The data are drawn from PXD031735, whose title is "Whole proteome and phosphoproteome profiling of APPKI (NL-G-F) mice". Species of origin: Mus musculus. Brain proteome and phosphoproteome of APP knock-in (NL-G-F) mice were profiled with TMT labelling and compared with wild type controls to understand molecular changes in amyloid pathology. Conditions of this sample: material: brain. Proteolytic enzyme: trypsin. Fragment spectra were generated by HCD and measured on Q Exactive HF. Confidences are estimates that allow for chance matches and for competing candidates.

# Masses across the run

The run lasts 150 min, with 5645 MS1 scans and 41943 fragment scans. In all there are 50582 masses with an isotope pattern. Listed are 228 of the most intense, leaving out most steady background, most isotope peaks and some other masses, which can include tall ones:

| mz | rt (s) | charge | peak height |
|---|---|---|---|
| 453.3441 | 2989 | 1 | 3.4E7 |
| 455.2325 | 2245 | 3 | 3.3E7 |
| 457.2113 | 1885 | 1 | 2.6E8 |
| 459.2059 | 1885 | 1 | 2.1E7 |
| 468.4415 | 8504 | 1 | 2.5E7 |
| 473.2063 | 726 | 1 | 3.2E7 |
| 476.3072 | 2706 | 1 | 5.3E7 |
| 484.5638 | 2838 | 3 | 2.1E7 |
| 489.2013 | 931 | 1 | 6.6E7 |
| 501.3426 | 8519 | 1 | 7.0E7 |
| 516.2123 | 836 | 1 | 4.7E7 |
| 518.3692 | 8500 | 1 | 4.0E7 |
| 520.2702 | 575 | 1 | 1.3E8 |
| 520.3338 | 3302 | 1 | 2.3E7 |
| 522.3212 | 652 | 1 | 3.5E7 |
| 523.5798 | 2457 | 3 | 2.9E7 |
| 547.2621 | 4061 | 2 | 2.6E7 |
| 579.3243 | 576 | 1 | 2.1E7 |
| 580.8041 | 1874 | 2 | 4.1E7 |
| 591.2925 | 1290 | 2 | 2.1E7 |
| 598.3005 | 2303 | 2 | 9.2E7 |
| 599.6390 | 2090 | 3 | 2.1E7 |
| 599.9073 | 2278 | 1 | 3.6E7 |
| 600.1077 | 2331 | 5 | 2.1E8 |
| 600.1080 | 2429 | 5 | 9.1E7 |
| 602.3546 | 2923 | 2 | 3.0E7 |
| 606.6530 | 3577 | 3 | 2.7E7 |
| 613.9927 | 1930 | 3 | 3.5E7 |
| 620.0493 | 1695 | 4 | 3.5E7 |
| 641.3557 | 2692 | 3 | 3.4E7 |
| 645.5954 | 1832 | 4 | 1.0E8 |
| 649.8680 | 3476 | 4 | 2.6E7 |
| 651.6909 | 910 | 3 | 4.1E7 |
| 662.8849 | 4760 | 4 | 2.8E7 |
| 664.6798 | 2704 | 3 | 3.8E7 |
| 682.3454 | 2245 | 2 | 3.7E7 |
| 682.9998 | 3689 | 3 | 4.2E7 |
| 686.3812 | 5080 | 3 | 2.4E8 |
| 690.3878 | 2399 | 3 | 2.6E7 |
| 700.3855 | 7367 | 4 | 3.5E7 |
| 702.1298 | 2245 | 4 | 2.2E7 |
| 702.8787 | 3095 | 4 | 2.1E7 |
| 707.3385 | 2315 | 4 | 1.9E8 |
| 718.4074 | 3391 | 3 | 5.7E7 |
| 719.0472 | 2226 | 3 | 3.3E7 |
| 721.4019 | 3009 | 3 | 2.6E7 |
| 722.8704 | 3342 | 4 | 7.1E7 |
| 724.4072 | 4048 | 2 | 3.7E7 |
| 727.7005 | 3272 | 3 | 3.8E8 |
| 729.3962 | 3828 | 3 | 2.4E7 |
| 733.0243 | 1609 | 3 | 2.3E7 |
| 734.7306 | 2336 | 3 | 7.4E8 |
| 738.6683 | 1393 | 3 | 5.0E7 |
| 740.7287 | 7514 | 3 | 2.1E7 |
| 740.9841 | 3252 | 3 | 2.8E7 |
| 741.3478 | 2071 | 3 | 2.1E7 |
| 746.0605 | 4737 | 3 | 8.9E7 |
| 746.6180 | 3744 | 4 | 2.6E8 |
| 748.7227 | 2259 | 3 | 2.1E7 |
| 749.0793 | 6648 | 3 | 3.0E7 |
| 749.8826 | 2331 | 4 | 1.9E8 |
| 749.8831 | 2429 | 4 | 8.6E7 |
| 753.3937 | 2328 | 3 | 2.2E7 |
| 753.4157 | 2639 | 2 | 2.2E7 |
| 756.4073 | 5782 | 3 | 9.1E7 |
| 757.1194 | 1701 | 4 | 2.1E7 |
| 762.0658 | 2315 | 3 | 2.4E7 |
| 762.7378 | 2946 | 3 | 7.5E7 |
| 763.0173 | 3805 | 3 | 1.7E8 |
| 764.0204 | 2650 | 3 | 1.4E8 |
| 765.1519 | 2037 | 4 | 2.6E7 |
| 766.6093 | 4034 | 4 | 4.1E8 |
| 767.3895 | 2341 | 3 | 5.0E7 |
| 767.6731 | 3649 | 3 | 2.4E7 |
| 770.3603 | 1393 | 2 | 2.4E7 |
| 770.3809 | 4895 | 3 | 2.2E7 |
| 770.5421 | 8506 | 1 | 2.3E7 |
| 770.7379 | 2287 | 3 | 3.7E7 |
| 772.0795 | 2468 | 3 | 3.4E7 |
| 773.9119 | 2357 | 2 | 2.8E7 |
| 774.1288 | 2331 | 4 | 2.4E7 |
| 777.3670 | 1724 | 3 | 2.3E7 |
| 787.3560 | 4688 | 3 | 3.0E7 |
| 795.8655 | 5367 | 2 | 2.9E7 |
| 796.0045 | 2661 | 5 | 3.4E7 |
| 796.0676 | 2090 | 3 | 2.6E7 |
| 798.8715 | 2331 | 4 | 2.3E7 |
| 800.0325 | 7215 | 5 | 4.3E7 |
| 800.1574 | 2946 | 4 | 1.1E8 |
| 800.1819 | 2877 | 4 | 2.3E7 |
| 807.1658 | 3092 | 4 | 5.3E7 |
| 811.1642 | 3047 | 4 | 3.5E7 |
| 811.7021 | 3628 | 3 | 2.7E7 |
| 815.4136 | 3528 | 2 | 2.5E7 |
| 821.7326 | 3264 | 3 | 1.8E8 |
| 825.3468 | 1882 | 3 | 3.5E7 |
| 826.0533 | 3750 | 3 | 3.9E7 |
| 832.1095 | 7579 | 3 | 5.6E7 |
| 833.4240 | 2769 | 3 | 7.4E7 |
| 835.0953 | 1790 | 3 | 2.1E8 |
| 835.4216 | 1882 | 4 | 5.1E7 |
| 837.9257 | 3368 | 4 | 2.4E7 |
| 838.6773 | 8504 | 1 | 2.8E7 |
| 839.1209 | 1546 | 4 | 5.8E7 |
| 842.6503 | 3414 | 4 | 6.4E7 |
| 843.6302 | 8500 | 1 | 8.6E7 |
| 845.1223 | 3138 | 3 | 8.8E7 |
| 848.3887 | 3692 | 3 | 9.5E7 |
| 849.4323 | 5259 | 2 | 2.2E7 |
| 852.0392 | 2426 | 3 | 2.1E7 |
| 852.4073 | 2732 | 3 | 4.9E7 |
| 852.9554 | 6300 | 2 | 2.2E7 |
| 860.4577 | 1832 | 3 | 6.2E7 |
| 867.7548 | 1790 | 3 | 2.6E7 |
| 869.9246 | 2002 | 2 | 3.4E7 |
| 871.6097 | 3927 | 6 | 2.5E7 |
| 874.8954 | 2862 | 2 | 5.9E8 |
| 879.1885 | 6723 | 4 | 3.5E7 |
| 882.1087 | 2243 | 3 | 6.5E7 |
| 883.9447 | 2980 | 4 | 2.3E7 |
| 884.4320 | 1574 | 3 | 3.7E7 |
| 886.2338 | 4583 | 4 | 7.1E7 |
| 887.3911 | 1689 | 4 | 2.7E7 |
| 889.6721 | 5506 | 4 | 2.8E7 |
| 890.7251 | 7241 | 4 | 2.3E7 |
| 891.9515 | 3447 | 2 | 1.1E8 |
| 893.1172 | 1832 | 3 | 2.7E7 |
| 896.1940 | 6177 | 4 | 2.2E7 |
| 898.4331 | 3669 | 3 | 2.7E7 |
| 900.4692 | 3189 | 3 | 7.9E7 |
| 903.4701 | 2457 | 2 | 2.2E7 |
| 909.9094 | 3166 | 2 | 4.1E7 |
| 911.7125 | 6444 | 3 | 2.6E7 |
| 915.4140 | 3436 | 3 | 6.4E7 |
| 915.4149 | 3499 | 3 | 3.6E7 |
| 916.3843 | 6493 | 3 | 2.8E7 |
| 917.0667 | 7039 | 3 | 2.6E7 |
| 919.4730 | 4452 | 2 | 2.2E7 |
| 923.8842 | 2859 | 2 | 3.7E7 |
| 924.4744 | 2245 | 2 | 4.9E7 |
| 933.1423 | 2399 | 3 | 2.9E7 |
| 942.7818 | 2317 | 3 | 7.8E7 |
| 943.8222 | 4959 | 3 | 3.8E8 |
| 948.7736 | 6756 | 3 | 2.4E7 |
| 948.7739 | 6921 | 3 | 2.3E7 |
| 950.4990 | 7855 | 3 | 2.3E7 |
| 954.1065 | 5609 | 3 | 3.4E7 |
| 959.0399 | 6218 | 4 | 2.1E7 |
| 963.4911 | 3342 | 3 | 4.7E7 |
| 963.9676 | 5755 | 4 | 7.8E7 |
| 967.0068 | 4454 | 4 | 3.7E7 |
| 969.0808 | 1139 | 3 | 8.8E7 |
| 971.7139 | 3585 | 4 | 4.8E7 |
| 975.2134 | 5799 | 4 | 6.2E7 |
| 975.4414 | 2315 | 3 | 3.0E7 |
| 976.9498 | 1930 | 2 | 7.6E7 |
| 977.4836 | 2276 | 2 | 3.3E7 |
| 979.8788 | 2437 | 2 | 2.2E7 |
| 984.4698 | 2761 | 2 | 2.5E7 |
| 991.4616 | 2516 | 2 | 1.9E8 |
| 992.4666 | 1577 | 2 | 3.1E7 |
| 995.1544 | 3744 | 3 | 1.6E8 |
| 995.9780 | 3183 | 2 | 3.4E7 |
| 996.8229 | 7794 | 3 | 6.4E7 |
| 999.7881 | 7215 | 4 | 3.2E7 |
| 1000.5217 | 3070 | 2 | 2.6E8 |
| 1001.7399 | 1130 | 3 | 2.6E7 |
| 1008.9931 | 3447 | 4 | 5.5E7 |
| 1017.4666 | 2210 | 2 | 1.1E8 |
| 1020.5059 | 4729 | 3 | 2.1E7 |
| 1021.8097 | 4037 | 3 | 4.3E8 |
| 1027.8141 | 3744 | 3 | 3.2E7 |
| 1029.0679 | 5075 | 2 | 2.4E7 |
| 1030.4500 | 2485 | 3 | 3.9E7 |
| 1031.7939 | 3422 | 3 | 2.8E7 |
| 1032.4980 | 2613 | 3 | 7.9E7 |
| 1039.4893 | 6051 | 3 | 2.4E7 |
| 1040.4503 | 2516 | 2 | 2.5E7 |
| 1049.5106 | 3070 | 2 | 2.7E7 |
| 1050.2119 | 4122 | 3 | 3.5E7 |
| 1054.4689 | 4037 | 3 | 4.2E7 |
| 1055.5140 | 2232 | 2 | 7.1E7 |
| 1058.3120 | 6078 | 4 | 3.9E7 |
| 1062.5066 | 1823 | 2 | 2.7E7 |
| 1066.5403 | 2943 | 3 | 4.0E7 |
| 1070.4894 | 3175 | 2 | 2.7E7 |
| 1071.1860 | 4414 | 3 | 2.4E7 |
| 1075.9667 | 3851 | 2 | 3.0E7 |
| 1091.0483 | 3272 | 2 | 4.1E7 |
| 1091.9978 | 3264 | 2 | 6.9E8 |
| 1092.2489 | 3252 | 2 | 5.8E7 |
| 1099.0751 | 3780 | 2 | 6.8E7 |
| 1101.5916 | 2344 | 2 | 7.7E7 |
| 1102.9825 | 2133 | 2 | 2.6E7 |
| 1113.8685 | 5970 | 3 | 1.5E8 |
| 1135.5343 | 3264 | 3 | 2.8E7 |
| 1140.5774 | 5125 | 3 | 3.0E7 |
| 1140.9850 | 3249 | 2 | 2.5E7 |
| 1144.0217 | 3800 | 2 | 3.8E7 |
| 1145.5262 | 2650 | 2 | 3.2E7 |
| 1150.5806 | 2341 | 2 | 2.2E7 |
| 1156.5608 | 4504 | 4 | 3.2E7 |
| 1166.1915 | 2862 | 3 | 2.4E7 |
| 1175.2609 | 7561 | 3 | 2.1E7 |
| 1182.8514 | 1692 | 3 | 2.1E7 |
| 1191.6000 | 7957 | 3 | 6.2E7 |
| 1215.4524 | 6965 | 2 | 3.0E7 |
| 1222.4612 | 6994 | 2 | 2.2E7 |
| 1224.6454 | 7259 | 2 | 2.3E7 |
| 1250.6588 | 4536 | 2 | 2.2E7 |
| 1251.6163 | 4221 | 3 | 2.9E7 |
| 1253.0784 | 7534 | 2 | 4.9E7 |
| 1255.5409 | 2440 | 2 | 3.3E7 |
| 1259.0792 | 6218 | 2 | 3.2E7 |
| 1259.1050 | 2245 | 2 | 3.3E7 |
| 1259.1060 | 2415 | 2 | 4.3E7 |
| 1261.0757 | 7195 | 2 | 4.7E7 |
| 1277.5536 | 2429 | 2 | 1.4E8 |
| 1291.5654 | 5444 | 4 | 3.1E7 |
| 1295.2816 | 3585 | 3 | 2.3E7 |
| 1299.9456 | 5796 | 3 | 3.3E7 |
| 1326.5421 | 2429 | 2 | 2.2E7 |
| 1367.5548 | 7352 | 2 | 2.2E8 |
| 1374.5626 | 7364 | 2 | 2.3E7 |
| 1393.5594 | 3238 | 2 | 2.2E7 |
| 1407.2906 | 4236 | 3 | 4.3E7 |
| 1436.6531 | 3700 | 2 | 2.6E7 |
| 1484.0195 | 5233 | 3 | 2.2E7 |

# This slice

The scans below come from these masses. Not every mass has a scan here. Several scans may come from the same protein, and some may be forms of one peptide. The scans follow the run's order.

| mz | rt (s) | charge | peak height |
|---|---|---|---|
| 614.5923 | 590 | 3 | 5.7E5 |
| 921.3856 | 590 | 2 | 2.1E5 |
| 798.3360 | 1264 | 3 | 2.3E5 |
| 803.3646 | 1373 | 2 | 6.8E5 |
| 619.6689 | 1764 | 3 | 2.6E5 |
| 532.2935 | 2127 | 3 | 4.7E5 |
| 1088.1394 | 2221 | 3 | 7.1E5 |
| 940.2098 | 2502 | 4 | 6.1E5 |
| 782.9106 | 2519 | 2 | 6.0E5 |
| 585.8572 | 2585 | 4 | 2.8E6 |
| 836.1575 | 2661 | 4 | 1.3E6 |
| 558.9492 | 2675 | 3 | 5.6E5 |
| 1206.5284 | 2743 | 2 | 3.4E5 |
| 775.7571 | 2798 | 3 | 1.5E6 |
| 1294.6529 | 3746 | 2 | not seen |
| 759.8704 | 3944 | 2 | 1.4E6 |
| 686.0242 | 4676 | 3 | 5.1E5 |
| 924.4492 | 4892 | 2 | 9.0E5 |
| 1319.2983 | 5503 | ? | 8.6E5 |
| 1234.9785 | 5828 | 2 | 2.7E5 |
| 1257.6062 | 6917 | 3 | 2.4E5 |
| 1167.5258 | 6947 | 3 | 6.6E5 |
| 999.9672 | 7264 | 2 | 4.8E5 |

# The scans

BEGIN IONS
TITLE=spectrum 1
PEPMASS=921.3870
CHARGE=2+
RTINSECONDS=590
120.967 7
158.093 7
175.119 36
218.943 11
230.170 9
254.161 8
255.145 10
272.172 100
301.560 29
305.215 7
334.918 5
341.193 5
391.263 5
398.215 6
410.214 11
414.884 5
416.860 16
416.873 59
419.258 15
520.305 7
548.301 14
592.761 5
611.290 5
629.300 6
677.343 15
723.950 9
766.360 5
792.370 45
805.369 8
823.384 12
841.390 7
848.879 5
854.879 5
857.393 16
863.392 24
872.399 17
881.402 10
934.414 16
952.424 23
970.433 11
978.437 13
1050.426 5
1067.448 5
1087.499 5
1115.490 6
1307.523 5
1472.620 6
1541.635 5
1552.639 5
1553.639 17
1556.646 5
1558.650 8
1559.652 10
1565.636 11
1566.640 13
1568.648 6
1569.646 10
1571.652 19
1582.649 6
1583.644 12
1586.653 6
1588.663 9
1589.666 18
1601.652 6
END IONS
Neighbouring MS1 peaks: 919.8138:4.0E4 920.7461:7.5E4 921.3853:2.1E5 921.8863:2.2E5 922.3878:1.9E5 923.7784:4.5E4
Assigned peaks: 175.119 = y1 +R | 272.172 = y2 +P | 419.258 = b1 +(+304.21)-N | 548.301 = b2 +E | 677.343 = b3 +E | 792.370 = b4 +D | 978.437 = b6 +EG | 1115.490 = b7 +H | 158.093 = y1-NH3 | 254.161 = y2-H2O | 255.145 = y2-NH3 | 341.193 = y3-H3PO4 | 629.300 = y6-H3PO4 | 766.360 = y7-H3PO4 | 823.384 = y8-H3PO4 | 952.424 = y9-H3PO4 | 1067.448 = y10-H3PO4 | 592.761 = b8-H2O^2 | 1472.620 = b11-H3PO4 | 391.263 = a1 | 520.305 = a2 | 1087.499 = a7 | 872.399 = prec-H3PO4^2 | 305.215 = whole tag
Best candidate: (+304.21)-NEEDEGHSNSS(+79.97)PR (confidence 90%) or (+304.21)-NEEDEGHS(+79.97)NSSPR (confidence 5%)
These differ only in where the modification sits.

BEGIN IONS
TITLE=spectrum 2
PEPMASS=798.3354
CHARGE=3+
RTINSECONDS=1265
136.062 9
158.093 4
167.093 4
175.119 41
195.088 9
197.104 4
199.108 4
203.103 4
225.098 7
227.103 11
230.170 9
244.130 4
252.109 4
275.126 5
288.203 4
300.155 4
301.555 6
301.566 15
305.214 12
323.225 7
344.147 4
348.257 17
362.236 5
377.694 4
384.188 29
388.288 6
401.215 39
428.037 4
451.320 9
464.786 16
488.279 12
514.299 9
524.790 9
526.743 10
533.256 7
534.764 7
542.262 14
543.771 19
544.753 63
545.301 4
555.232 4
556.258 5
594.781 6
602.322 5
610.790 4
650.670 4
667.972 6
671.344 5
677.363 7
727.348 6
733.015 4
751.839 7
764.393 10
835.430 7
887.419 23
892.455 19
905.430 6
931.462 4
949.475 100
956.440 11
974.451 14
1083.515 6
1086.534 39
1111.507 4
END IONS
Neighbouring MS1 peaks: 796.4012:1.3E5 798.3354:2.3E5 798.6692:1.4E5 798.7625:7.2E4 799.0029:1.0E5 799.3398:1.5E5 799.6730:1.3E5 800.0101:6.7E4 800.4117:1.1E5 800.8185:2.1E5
Assigned peaks: 175.119 = y1 +R | 401.215 = y3 +PE | 514.299 = y4 +I | 677.363 = y5 +Y | 764.393 = y6 +S | 835.430 = y7 +A | 892.455 = y8 +G | 949.475 = y9 +G | 1086.534 = y10 +H | 543.771 = y10^2 | 362.236 = b1 +(+304.21)-G | 158.093 = y1-NH3 | 384.188 = y3-NH3 | 931.462 = y9-H2O | 534.764 = y10-H2O^2 | 488.279 = b3-H3PO4 | 545.301 = b4-H3PO4 | 602.322 = b5-H3PO4 | 905.430 = b8-H3PO4 | 167.093 = int HG-CO | 195.088 = int HG | 199.108 = int PE-CO | 227.103 = int PE | 252.109 = int HGG | 275.126 = int HH | 305.214 = whole tag
Best candidate: (+304.21)-GGS(+79.97)GGSTDS(+79.97)HHGGASYIPER (confidence 90%)

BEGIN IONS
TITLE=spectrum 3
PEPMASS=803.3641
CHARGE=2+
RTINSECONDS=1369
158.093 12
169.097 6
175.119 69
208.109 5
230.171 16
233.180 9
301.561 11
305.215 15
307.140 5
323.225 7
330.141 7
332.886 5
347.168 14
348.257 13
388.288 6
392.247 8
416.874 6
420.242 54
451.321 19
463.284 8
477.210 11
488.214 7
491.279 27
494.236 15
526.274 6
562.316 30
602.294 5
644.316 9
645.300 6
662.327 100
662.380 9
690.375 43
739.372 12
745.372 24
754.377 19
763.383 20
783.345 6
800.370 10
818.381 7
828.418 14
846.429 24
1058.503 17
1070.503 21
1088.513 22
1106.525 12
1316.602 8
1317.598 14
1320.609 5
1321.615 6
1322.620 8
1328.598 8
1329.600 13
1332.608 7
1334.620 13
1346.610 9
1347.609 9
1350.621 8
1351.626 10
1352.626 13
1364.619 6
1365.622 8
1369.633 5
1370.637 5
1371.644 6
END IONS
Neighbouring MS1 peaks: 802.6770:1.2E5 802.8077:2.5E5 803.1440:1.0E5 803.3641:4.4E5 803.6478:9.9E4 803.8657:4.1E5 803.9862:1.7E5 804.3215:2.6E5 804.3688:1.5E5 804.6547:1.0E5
Assigned peaks: 175.119 = y1 +R | 347.168 = y3 +GD | 494.236 = y4 +F | 662.327 = y6 +PA | 420.242 = b1 +(+304.21)-D | 491.279 = b2 +A | 562.316 = b3 +A | 690.375 = b4 +Q | 158.093 = y1-NH3 | 330.141 = y3-NH3 | 477.210 = y4-NH3 | 644.316 = y6-H2O | 645.300 = y6-NH3 | 818.381 = y8-H3PO4 | 1088.513 = y11-H3PO4 | 846.429 = b6-H3PO4 | 392.247 = a1 | 463.284 = a2 | 662.380 = a4 | 754.377 = prec-H3PO4^2 | 169.097 = int PA | 488.214 = int PAFGD | 305.215 = whole tag
Best candidate: (+304.21)-DAAQSS(+79.97)PAFGDR (confidence 95%)

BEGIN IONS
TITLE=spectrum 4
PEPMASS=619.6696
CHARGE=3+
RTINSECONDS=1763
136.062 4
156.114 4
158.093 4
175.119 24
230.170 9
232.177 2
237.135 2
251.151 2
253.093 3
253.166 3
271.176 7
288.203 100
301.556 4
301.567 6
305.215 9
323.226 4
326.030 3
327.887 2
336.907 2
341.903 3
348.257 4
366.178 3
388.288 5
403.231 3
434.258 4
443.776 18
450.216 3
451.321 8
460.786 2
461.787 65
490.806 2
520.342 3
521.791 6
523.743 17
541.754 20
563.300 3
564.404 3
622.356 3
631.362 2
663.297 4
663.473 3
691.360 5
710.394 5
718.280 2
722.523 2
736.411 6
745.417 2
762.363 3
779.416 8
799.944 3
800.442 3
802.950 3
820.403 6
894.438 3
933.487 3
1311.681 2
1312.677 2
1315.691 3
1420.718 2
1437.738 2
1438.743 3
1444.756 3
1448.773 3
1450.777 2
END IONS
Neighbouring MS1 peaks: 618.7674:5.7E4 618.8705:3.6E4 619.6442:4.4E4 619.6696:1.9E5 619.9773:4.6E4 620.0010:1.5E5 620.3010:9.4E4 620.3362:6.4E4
Assigned peaks: 175.119 = y1 +R | 288.203 = y2 +L | 403.231 = y3 +D | 710.394 = y6 +GHL | 490.806 = b3^2 +(+304.21)-K(+304.21)QD | 158.093 = y1-NH3 | 271.176 = y2-NH3 | 779.416 = y7-H3PO4 | 894.438 = y8-H3PO4 | 622.356 = b6-H3PO4^2 | 1437.738 = b7-NH3 | 736.411 = b8-H3PO4^2 | 366.178 = int HLD | 305.215 = whole tag | 1438.743 = b7-NH3 iso1
Best candidate: (+304.21)-K(+304.21)QDS(+79.97)GHLDLR (confidence 99%)

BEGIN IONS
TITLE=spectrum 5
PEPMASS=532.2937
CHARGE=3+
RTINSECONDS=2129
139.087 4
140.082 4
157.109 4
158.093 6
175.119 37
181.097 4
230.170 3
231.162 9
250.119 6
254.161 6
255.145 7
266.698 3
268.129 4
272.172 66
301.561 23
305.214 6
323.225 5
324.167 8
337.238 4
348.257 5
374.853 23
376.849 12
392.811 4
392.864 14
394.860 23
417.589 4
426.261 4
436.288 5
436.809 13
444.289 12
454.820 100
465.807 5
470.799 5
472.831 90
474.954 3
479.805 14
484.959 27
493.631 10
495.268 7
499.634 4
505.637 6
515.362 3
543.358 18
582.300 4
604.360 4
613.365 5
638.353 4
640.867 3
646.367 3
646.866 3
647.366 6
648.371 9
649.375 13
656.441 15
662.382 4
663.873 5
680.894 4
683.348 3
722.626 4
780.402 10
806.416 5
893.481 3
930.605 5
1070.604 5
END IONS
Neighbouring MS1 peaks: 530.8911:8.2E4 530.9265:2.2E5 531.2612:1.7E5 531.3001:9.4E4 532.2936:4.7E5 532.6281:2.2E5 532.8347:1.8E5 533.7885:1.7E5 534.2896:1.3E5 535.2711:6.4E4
Assigned peaks: 175.119 = y1 +R | 272.172 = y2 +P | 231.162 = b1^2 +(+304.21)-R | 337.238 = b3^2 +VL | 436.288 = b5^2 +PT | 479.805 = b6^2 +S | 157.109 = y1-H2O | 158.093 = y1-NH3 | 254.161 = y2-H2O | 255.145 = y2-NH3 | 543.358 = b2-NH3 | 656.441 = b3-NH3 | 470.799 = b6-H2O^2 | 613.365 = b9-H3PO4^2 | 499.634 = prec-H3PO4^3 | 305.214 = whole tag
Best candidate: (+304.21)-RVLPTSPTS(+79.97)PR (confidence 80%) or (+304.21)-RVLPTS(+79.97)PTSPR (confidence 15%)
These differ only in where the modification sits.

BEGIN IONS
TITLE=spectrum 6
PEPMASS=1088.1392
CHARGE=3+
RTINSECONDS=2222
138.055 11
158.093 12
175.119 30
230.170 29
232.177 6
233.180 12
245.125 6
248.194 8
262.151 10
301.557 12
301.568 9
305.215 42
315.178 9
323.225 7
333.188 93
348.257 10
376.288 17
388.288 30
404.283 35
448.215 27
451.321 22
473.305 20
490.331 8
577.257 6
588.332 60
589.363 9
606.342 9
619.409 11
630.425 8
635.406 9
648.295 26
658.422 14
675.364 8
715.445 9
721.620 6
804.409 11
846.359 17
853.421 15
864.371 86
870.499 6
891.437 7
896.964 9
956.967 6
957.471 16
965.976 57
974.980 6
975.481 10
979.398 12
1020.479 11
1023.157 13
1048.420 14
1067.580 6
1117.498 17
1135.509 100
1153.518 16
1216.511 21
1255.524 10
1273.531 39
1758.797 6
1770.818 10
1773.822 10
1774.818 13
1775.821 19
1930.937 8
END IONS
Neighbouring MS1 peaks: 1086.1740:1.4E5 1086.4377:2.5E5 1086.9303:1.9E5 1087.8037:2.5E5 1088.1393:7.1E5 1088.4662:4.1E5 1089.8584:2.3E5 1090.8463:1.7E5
Assigned peaks: 175.119 = y1 +R | 262.151 = y2 +S | 333.188 = y3 +A | 448.215 = y4 +D | 577.257 = y5 +E | 648.295 = y6 +A | 864.371 = y8 +SE | 979.398 = y9 +D | 404.283 = b1 +(+304.21)-V | 606.342 = b3 +SD | 158.093 = y1-NH3 | 245.125 = y2-NH3 | 315.178 = y3-H2O | 846.359 = y8-H2O | 1048.420 = y10-H3PO4 | 1216.511 = y12-H3PO4 | 1273.531 = y13-H3PO4 | 853.421 = y14-H3PO4^2 | 1930.937 = y16-H3PO4 | 965.976 = y16-H3PO4^2 | 473.305 = b2-H2O | 588.332 = b3-H2O | 675.364 = b4-H3PO4 | 804.409 = b5-H3PO4 | 891.437 = b6-H3PO4 | 1020.479 = b7-H3PO4 | 1135.509 = b8-H3PO4 | 896.964 = b11-H3PO4^2 | 376.288 = a1 | 490.331 = int K(+304.21)G | 658.422 = int PQK(+304.21) | 715.445 = int PQK(+304.21)G | 305.215 = whole tag
Best candidate: (+304.21)-VSDS(+79.97)ESEDPQK(+304.21)GPAS(+79.97)DSEAEDASR via the M+1 peak (confidence 50%) or (+304.21)-VS(+79.97)DSESEDPQK(+304.21)GPAS(+79.97)DSEAEDASR via the M+1 peak (confidence 30%) or (+304.21)-VSDSES(+79.97)EDPQK(+304.21)GPAS(+79.97)DSEAEDASR via the M+1 peak (confidence 15%)
These differ only in where the modification sits.

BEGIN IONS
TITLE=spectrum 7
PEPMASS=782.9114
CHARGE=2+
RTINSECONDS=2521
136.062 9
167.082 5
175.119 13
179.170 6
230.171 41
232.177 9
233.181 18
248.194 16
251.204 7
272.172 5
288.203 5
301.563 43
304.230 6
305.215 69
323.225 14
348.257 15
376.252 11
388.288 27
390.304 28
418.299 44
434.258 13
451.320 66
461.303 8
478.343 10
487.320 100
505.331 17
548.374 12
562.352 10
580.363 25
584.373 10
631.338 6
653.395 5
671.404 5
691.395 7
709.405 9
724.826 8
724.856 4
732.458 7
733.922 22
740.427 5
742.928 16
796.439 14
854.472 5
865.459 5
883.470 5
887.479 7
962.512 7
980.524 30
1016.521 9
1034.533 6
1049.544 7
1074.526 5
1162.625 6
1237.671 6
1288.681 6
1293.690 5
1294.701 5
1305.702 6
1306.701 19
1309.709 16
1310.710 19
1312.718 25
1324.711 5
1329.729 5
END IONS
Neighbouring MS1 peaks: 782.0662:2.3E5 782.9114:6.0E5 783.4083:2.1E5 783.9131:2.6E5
Assigned peaks: 451.320 = y1 +K(+304.21) | 580.363 = y2 +E | 709.405 = y3 +E | 796.439 = y4 +S | 883.470 = y5 +S | 980.524 = y6 +P | 418.299 = b1 +(+304.21)-L | 562.352 = y2-H2O | 691.395 = y3-H2O | 865.459 = y5-H2O | 962.512 = y6-H2O | 1049.544 = y7-H3PO4 | 487.320 = b2-H3PO4 | 584.373 = b3-H3PO4 | 671.404 = b4-H3PO4 | 887.479 = b6-H3PO4 | 1016.521 = b7-H3PO4 | 390.304 = a1 | 733.922 = prec-H3PO4^2 | 305.215 = whole tag
Best candidate: (+304.21)-LS(+79.97)PSSEEK(+304.21) (confidence 95%)

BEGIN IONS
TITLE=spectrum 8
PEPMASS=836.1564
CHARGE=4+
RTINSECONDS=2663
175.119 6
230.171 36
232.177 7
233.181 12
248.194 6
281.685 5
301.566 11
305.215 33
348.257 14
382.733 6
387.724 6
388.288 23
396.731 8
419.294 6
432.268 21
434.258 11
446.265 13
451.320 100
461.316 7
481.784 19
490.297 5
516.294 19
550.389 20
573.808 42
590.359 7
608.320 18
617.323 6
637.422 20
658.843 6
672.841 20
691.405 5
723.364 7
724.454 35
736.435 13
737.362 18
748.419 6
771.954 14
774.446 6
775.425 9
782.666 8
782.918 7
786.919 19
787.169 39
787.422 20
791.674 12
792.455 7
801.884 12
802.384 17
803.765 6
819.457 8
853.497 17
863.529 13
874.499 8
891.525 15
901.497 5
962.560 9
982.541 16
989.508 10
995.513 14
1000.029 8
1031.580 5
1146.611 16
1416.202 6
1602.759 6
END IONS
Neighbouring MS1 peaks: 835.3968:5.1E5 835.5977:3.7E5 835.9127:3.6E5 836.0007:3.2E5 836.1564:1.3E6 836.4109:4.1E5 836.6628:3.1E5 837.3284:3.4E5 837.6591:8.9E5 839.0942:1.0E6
Assigned peaks: 451.320 = y1 +K(+304.21) | 550.389 = y2 +V | 637.422 = y3 +S | 724.454 = y4 +S | 853.497 = y5 +E | 982.541 = y6 +E | 736.435 = y8^2 +GK(+304.21) | 771.954 = y9^2 +A | 461.316 = b1 +(+304.21)-R | 590.359 = b2 +E | 691.405 = b3 +T | 792.455 = b4 +T | 396.731 = b4^2 | 891.525 = b5 +V | 446.265 = b5^2 | 962.560 = b6 +A | 481.784 = b6^2 | 1000.029 = y13-H3PO4^2 | 774.446 = b4-H2O | 775.425 = b4-NH3 | 387.724 = b4-H2O^2 | 874.499 = b5-NH3 | 1031.580 = b7-H3PO4 | 516.294 = b7-H3PO4^2 | 1146.611 = b8-H3PO4 | 573.808 = b8-H3PO4^2 | 863.529 = a5 | 748.419 = int GK(+304.21)EE | 305.215 = whole tag
Best candidate: (+304.21)-RETTVAS(+79.97)DS(+79.97)EEEAGK(+304.21)EESSVK(+304.21) via the M+1 peak (confidence 99%)

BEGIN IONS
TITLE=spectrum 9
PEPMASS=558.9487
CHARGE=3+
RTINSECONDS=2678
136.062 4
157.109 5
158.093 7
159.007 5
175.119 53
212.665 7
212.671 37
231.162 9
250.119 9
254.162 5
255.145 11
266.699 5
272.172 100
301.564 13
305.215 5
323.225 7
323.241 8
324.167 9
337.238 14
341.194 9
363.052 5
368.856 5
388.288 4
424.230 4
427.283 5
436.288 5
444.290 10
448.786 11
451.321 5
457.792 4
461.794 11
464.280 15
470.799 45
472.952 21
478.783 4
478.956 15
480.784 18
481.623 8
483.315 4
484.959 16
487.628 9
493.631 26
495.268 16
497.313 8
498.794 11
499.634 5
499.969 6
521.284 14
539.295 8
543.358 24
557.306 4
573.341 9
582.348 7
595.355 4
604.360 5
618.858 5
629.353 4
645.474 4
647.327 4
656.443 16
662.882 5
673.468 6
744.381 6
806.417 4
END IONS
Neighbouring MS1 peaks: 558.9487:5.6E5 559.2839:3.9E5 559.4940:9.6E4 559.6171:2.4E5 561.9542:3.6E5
Assigned peaks: 175.119 = y1 +R | 272.172 = y2 +P | 231.162 = b1^2 +(+304.21)-R | 673.468 = b3 +VL | 337.238 = b3^2 | 436.288 = b5^2 +PT | 157.109 = y1-H2O | 158.093 = y1-NH3 | 254.162 = y2-H2O | 255.145 = y2-NH3 | 341.194 = y3-H3PO4 | 539.295 = y5-H3PO4 | 543.358 = b2-NH3 | 656.443 = b3-NH3 | 427.283 = b5-H2O^2 | 470.799 = b6-H3PO4^2 | 645.474 = a3 | 305.215 = whole tag
Best candidate: (+304.21)-RVLPTS(+79.97)PTS(+79.97)PR (confidence 85%) or (+304.21)-RVLPT(+79.97)SPTS(+79.97)PR (confidence 10%)
These differ only in where the modification sits.

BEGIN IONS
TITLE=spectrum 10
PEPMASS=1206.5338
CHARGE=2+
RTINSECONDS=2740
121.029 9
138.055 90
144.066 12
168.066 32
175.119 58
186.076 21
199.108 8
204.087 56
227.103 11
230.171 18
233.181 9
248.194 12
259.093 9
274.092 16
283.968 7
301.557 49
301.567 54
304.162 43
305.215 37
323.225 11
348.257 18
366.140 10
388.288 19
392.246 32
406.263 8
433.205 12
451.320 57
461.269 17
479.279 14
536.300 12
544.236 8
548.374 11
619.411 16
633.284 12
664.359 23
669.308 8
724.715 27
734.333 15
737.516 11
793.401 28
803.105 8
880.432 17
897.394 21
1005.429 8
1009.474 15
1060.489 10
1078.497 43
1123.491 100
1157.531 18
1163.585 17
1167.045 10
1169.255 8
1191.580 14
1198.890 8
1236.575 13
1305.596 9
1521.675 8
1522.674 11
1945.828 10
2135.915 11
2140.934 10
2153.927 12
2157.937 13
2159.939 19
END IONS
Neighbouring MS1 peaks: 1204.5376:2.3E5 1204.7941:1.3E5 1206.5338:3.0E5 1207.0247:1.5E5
Assigned peaks: 175.119 = y1 +R | 304.162 = y2 +E | 433.205 = y3 +E | 633.284 = y5 +AE | 734.333 = y6 +T | 897.394 = y7 +Y | 1123.491 = y9 +PE | 1236.575 = y10 +I | 392.246 = b1 +(+304.21)-S | 479.279 = b2 +S | 536.300 = b3 +G | 664.359 = b4 +Q | 793.401 = b5 +E | 880.432 = b6 +S | 1009.474 = b7 +E | 544.236 = y4-H2O | 1305.596 = y11-H3PO4 | 1521.675 = y13-H3PO4 | 461.269 = b2-H2O | 1078.497 = b8-H3PO4 | 1191.580 = b9-H3PO4 | 1157.531 = prec-H3PO4^2 | 305.215 = whole tag | 1522.674 = y13-H3PO4 iso1
Best candidate: (+304.21)-SSGQESES(+79.97)IPEYTAEEER (confidence 90%)

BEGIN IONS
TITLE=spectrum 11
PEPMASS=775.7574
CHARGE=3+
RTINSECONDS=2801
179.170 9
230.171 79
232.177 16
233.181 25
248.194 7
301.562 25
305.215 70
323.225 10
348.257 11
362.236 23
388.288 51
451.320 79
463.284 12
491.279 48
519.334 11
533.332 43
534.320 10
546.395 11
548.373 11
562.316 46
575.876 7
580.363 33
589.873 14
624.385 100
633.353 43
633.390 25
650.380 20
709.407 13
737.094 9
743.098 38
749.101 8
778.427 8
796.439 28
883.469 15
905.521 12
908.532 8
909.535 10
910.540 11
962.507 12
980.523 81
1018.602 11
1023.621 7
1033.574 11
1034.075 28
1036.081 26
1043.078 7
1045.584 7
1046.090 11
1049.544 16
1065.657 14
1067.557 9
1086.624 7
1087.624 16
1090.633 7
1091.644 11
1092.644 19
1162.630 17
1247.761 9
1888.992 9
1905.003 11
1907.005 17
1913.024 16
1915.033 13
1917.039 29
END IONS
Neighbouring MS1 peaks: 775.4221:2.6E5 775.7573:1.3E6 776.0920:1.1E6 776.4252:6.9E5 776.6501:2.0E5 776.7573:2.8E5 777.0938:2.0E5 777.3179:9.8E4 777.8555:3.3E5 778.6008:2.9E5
Compared with scan 7, the neutral mass is about 760.44 Da heavier. The peaks in common include that scan's y1, y2, y3, y4, y5 and y6.
Assigned peaks: 451.320 = y1 +K(+304.21) | 580.363 = y2 +E | 709.407 = y3 +E | 796.439 = y4 +S | 883.469 = y5 +S | 980.523 = y6 +P | 362.236 = b1 +(+304.21)-G | 491.279 = b2 +E | 562.316 = b3 +A | 633.353 = b4 +A | 1065.657 = b5 +K(+304.21) | 533.332 = b5^2 | 589.873 = b6^2 +L | 778.427 = y4-H2O | 962.507 = y6-H2O | 1049.544 = y7-H3PO4 | 1162.630 = y8-H3PO4 | 1247.761 = b7-H3PO4 | 624.385 = b7-H3PO4^2 | 463.284 = a2 | 534.320 = a3 | 743.098 = prec-H3PO4^3 | 546.395 = int K(+304.21)L | 305.215 = whole tag
Best candidate: (+304.21)-GEAAK(+304.21)LS(+79.97)PSSEEK(+304.21) (confidence 99%)

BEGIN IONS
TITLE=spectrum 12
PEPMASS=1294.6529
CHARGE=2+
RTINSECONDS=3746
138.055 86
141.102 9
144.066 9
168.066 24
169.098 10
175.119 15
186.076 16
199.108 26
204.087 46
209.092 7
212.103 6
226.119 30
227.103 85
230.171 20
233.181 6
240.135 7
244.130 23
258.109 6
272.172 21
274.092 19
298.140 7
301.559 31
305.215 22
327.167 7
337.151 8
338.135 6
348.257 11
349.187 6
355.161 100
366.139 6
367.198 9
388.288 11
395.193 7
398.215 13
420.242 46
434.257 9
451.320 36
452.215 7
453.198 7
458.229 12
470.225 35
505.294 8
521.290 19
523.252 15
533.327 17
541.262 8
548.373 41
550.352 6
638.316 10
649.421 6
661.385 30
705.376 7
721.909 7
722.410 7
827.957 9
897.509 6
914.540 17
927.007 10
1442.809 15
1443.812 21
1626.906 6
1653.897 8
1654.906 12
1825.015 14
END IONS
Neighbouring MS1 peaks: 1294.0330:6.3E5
Assigned peaks: 244.130 = y2 +QP | 470.225 = y4 +PE | 541.262 = y5 +A | 638.316 = y6 +P | 420.242 = b1 +(+304.21)-D | 533.327 = b2 +I | 661.385 = b3 +Q | 914.540 = b5 +PR | 226.119 = y2-H2O | 227.103 = y2-NH3 | 355.161 = y3-H2O | 452.215 = y4-H2O | 453.198 = y4-NH3 | 523.252 = y5-H2O | 897.509 = b5-NH3 | 1442.809 = b11-H3PO4 | 721.909 = b11-H3PO4^2 | 1653.897 = b13-H3PO4 | 298.140 = int APE | 367.198 = int PTPA | 395.193 = int PAPE | 305.215 = whole tag | 722.410 = b11-H3PO4^2 iso1 | 1443.812 = b11-H3PO4 iso1 | 1654.906 = b13-H3PO4 iso1
Best candidate: (+304.21)-DIQPRPPPPAS(+79.97)PNPTPAPEQP via the M+1 peak (confidence 80%) or (+304.21)-DIQPRPPPPASPNPT(+79.97)PAPEQP via the M+1 peak (confidence 10%) or (+304.21)-DIQPRPPPPAS(+79.97)PN(+0.98)PTPAPEQP (confidence 5%)

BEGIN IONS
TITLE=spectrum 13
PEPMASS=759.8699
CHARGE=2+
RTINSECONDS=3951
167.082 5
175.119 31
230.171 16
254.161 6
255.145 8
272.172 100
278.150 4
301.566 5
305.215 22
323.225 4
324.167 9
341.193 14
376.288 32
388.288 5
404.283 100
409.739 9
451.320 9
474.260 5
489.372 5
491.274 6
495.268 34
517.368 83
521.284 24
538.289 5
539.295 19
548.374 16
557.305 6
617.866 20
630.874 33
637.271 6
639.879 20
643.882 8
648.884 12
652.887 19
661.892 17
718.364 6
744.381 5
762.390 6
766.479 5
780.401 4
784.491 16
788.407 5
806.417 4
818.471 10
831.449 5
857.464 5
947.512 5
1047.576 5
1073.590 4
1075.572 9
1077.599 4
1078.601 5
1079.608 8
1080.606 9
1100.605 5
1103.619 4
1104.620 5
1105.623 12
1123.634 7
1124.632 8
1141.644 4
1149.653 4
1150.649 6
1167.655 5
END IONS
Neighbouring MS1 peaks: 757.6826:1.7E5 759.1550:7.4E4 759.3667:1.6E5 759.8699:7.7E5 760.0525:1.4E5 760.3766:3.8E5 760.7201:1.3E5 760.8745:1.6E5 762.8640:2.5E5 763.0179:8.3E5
Against scan 9, this peptide measures about 156.10 Da lighter. Shared peaks include scan 9's y1 and y2. Moved by the same mass: scan 9's b3 to 517.368 (b2 here).
Assigned peaks: 175.119 = y1 +R | 272.172 = y2 +P | 637.271 = y5 +PTS(+79.97) | 404.283 = b1 +(+304.21)-V | 517.368 = b2 +L | 254.161 = y2-H2O | 255.145 = y2-NH3 | 341.193 = y3-H3PO4 | 539.295 = y5-H3PO4 | 784.491 = b5-H3PO4 | 376.288 = a1 | 489.372 = a2 | 305.215 = whole tag
Best candidate: (+304.21)-VLPTS(+79.97)PTS(+79.97)PR (confidence 95%) or (+304.21)-VLPT(+79.97)SPTS(+79.97)PR (confidence 5%)
These differ only in where the modification sits.

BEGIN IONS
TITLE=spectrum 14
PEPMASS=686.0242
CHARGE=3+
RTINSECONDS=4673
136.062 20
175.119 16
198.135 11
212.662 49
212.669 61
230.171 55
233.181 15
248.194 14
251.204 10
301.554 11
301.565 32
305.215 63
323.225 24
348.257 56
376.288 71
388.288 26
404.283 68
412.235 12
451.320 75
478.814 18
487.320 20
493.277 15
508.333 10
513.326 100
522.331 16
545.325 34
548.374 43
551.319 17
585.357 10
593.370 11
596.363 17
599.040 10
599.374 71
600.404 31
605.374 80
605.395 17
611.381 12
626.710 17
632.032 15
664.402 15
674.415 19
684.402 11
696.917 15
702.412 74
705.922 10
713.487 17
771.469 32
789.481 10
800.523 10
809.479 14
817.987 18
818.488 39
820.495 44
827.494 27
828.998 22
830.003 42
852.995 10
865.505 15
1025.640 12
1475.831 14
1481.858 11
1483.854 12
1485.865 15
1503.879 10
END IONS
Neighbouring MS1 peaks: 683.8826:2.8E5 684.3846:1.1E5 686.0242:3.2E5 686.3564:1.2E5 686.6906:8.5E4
Assigned peaks: 451.320 = y1 +K(+304.21) | 548.374 = y2 +P | 605.395 = y3 +G | 404.283 = b1 +(+304.21)-V | 551.319 = b2 +M(+15.99) | 664.402 = b3 +L | 674.415 = y4-H3PO4 | 771.469 = y5-H3PO4 | 487.320 = b2-CH4SO | 600.404 = b3-CH4SO | 713.487 = b4-CH4SO | 800.523 = b5-CH4SO | 545.325 = b7-H3PO4^2 | 376.288 = a1 | 305.215 = whole tag
Best candidate: (+304.21)-VM(+15.99)LLSRS(+79.97)PS(+79.97)GPK(+304.21) (confidence 70%) or (+304.21)-VM(+15.99)LLS(+79.97)RSPS(+79.97)GPK(+304.21) (confidence 25%) or (+304.21)-VM(+15.99)LLS(+79.97)RS(+79.97)PSGPK(+304.21) (confidence 5%)
These differ only in where the modification sits.

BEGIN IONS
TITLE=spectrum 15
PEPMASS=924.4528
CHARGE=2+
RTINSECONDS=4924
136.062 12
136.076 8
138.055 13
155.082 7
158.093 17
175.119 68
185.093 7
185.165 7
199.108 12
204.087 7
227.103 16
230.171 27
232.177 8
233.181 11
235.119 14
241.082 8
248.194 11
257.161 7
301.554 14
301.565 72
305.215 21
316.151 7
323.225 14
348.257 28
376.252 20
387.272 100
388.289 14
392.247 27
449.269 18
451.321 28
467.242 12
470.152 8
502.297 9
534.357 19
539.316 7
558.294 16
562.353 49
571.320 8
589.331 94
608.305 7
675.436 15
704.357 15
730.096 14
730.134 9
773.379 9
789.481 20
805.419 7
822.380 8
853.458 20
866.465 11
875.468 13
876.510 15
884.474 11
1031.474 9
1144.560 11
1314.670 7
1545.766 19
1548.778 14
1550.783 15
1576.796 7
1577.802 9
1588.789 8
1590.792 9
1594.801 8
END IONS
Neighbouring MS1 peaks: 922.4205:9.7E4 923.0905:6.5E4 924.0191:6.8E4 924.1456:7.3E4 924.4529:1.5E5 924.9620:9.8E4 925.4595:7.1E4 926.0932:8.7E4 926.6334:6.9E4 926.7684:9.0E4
Assigned peaks: 175.119 = y1 +R | 387.272 = y3 +LV | 502.297 = y4 +D | 589.331 = y5 +S | 704.357 = y6 +D | 392.247 = b1 +(+304.21)-S | 449.269 = b2 +G | 562.353 = b3 +L | 675.436 = b4 +L | 789.481 = b5 +N | 876.510 = b6 +S | 1144.560 = b8 +TS(+79.97) | 158.093 = y1-NH3 | 257.161 = y2-NH3 | 571.320 = y5-H2O | 773.379 = y7-H3PO4 | 534.357 = a3 | 875.468 = prec-H3PO4^2 | 316.151 = int SDL | 305.215 = whole tag
Best candidate: (+304.21)-SGLLNSTS(+79.97)DSDLVR (confidence 80%) or (+304.21)-SGLLNST(+79.97)SDSDLVR (confidence 5%)
These differ only in where the modification sits.

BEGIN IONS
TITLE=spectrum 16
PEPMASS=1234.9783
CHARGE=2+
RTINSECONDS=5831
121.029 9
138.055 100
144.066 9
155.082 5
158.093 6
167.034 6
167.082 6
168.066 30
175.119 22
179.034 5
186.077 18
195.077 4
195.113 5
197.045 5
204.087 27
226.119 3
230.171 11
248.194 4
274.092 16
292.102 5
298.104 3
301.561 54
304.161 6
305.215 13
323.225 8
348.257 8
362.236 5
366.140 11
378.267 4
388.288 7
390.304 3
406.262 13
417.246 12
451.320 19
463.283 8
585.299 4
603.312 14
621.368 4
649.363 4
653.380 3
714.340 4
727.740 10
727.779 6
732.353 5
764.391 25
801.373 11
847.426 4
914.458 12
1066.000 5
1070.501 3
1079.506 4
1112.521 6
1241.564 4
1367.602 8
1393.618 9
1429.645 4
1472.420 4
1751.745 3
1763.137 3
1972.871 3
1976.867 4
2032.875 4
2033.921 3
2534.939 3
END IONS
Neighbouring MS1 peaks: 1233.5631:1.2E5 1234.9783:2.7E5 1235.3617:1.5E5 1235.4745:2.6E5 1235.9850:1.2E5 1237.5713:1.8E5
Assigned peaks: 175.119 = y1 +R | 304.161 = y2 +E | 417.246 = y3 +L | 603.312 = y5 +GE | 732.353 = y6 +E | 406.262 = b1 +(+304.21)-T | 463.283 = b2 +G | 649.363 = b3 +W | 764.391 = b4 +D | 158.093 = y1-NH3 | 585.299 = y5-H2O | 714.340 = y6-H2O | 801.373 = y7-H3PO4 | 914.458 = y8-H3PO4 | 847.426 = b5-H3PO4 | 378.267 = a1 | 621.368 = a3 | 305.215 = whole tag
Best candidate: (+304.21)-TGWDT(+79.97)S(+79.97)ESELS(+79.97)EGELER (confidence 45%) or (+304.21)-TGWDT(+79.97)SES(+79.97)ELS(+79.97)EGELER (confidence 40%) or (+304.21)-TGWDTS(+79.97)ES(+79.97)ELS(+79.97)EGELER (confidence 15%)
These differ only in where the modification sits.

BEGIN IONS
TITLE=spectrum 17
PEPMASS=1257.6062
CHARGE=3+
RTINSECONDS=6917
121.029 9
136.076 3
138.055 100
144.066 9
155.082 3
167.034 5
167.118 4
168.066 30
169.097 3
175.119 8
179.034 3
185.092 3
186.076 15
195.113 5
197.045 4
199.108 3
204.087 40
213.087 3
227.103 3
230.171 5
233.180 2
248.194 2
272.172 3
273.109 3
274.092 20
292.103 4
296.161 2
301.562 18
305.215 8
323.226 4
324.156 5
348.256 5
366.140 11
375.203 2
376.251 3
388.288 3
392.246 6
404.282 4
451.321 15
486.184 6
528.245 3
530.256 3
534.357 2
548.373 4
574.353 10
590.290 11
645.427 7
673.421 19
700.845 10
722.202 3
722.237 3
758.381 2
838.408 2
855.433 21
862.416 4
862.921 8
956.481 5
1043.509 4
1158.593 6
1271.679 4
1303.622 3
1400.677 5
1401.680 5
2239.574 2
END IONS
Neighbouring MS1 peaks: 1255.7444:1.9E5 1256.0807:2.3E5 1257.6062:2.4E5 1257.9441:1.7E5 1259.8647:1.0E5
Assigned peaks: 175.119 = y1 +R | 590.290 = y6 | 758.381 = y8 +PA | 855.433 = y9 +P | 956.481 = y10 +T | 1043.509 = y11 +S | 1303.622 = y13 +PY | 1400.677 = y14 +P | 700.845 = y14^2 | 862.416 = y17^2 +PPE | 392.246 = b1 +(+304.21)-S | 838.408 = y9-NH3 | 574.353 = b3-H3PO4 | 673.421 = b4-H3PO4 | 1158.593 = b9-H3PO4 | 1271.679 = b10-H3PO4 | 296.161 = int PPT | 324.156 = int PPE | 486.184 = int PGSED | 136.076 = imm(Y) | 305.215 = whole tag | 862.921 = y17^2 iso1 | 1401.680 = y14 iso1
Best candidate: (+304.21)-SLS(+79.97)VPGSEDIPPPPTTSPPEPPYSTPPAPSSSGR via the M+1 peak (confidence 85%)

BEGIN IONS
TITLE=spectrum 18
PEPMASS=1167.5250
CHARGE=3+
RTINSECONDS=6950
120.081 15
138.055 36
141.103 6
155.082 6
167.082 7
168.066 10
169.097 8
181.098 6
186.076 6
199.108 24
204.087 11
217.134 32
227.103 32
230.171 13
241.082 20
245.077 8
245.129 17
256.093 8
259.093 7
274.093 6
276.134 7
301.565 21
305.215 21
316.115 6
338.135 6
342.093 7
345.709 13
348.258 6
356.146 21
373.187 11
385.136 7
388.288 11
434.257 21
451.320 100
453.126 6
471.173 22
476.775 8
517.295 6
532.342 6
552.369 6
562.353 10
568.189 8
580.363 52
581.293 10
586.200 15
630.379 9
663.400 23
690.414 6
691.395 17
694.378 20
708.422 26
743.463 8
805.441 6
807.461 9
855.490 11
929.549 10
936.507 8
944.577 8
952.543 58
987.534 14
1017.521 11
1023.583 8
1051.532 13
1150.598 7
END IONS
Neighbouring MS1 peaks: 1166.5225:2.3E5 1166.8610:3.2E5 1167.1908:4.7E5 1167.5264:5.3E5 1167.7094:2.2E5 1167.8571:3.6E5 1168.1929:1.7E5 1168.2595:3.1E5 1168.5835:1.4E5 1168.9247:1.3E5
Assigned peaks: none
Best candidate: none found

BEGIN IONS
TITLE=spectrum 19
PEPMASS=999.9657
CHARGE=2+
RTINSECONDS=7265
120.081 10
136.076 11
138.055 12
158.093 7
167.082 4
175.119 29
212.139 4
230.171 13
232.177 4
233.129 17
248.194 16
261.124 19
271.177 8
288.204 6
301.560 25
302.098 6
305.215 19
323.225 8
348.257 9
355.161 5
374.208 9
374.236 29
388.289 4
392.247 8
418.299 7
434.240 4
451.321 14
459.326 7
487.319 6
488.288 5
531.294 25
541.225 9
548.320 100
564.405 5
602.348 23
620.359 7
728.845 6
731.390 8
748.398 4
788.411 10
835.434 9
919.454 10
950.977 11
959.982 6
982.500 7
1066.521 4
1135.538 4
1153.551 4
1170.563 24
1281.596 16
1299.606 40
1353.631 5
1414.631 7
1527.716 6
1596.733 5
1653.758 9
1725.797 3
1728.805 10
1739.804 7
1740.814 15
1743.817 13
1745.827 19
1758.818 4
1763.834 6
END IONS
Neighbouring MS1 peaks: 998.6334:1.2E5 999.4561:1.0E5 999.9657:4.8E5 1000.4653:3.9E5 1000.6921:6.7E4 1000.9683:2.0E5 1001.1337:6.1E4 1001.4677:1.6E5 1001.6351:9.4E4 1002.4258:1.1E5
Assigned peaks: 175.119 = y1 +R | 288.204 = y2 +L | 548.320 = y4 +PY | 748.398 = y6 +AE | 835.434 = y7 +S | 982.500 = y8 +F | 1170.563 = y10 +GM | 1299.606 = y11 +E | 1414.631 = y12 +D | 1527.716 = y13 +I | 158.093 = y1-NH3 | 271.177 = y2-NH3 | 434.240 = y3-NH3 | 531.294 = y4-NH3 | 1281.596 = y11-H2O | 487.319 = b2-H3PO4 | 602.348 = b3-H3PO4 | 731.390 = b4-H3PO4 | 788.411 = b5-H3PO4 | 919.454 = b6-H3PO4 | 1066.521 = b7-H3PO4 | 1153.551 = b8-H3PO4 | 1353.631 = b10-H3PO4 | 950.977 = prec-H3PO4^2 | 233.129 = int PY-CO | 261.124 = int PY | 302.098 = int DEG | 374.208 = int PYL | 120.081 = imm(F) | 136.076 = imm(Y) | 305.215 = whole tag
Best candidate: (+304.21)-S(+79.97)IDEGMFSAEPYLR (confidence 99%)

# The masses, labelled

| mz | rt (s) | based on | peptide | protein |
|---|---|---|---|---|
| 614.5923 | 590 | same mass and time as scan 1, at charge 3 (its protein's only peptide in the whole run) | (+304.21)-NEEDEGHSNSS(+79.97)PR (site uncertain) | Hnrnpd (rests on one peptide) |
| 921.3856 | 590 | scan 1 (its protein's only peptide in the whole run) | (+304.21)-NEEDEGHSNSS(+79.97)PR (site uncertain) | Hnrnpd (rests on one peptide) |
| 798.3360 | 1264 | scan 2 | (+304.21)-GGS(+79.97)GGSTDS(+79.97)HHGGASYIPER | Shank1 |
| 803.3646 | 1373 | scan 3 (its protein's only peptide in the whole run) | (+304.21)-DAAQSS(+79.97)PAFGDR | Alad (rests on one peptide) |
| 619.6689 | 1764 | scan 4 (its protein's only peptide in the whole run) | (+304.21)-K(+304.21)QDS(+79.97)GHLDLR | Mettl3 (rests on one peptide) |
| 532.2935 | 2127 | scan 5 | (+304.21)-RVLPTSPTS(+79.97)PR (site uncertain) | Shank1 |
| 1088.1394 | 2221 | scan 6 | (+304.21)-VSDS(+79.97)ESEDPQK(+304.21)GPAS(+79.97)DSEAEDASR via the M+1 peak (site uncertain) | Iws1 |
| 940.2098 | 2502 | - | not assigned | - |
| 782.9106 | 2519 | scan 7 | (+304.21)-LS(+79.97)PSSEEK(+304.21) | Dnajb2 |
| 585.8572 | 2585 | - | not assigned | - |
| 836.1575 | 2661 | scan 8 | (+304.21)-RETTVAS(+79.97)DS(+79.97)EEEAGK(+304.21)EESSVK(+304.21) via the M+1 peak | Iws1 |
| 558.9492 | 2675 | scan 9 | (+304.21)-RVLPTS(+79.97)PTS(+79.97)PR (site uncertain) | Shank1 |
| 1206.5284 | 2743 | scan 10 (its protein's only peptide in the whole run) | (+304.21)-SSGQESES(+79.97)IPEYTAEEER | Prune2 (rests on one peptide) |
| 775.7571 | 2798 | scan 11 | (+304.21)-GEAAK(+304.21)LS(+79.97)PSSEEK(+304.21) | Dnajb2 |
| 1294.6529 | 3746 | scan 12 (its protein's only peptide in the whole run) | (+304.21)-DIQPRPPPPAS(+79.97)PNPTPAPEQP via the M+1 peak (modification uncertain) | Cpne9 (rests on one peptide) |
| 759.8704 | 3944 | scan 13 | (+304.21)-VLPTS(+79.97)PTS(+79.97)PR (site uncertain) | Shank1 |
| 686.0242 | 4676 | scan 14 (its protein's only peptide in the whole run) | (+304.21)-VM(+15.99)LLSRS(+79.97)PS(+79.97)GPK(+304.21) (site uncertain) | Ptpre (rests on one peptide) |
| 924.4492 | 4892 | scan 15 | (+304.21)-SGLLNSTS(+79.97)DSDLVR (site uncertain) | Kcnh2 |
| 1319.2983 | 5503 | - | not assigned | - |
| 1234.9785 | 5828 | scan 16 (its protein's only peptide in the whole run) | (+304.21)-TGWDT(+79.97)S(+79.97)ESELS(+79.97)EGELER (site uncertain) | Prpf40b (rests on one peptide) |
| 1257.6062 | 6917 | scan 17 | (+304.21)-SLS(+79.97)VPGSEDIPPPPTTSPPEPPYSTPPAPSSSGR via the M+1 peak | Shank1 |
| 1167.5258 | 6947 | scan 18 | not assigned | - |
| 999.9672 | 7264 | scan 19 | (+304.21)-S(+79.97)IDEGMFSAEPYLR | Shank1 |

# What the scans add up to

- Scans 2, 5, 9, 13, 17 and 19: 5 peptides of SH3 and multiple ankyrin repeat domains protein 1 (Shank1, D3YZU1). These scans cover residues 919-952, 1291-1304, 1531-1541 and 1902-1921 of its 2167 residues.
- Scans 6 and 8: 2 peptides of Protein IWS1 homolog (Iws1, Q8C1D8). These scans cover residues 247-270 and 378-398 of its 766 residues.
- Scans 7 and 11: 2 peptides of DnaJ homolog subfamily B member 2 (Dnajb2, Q9QYI5). These scans cover residues 305-317 of its 324 residues.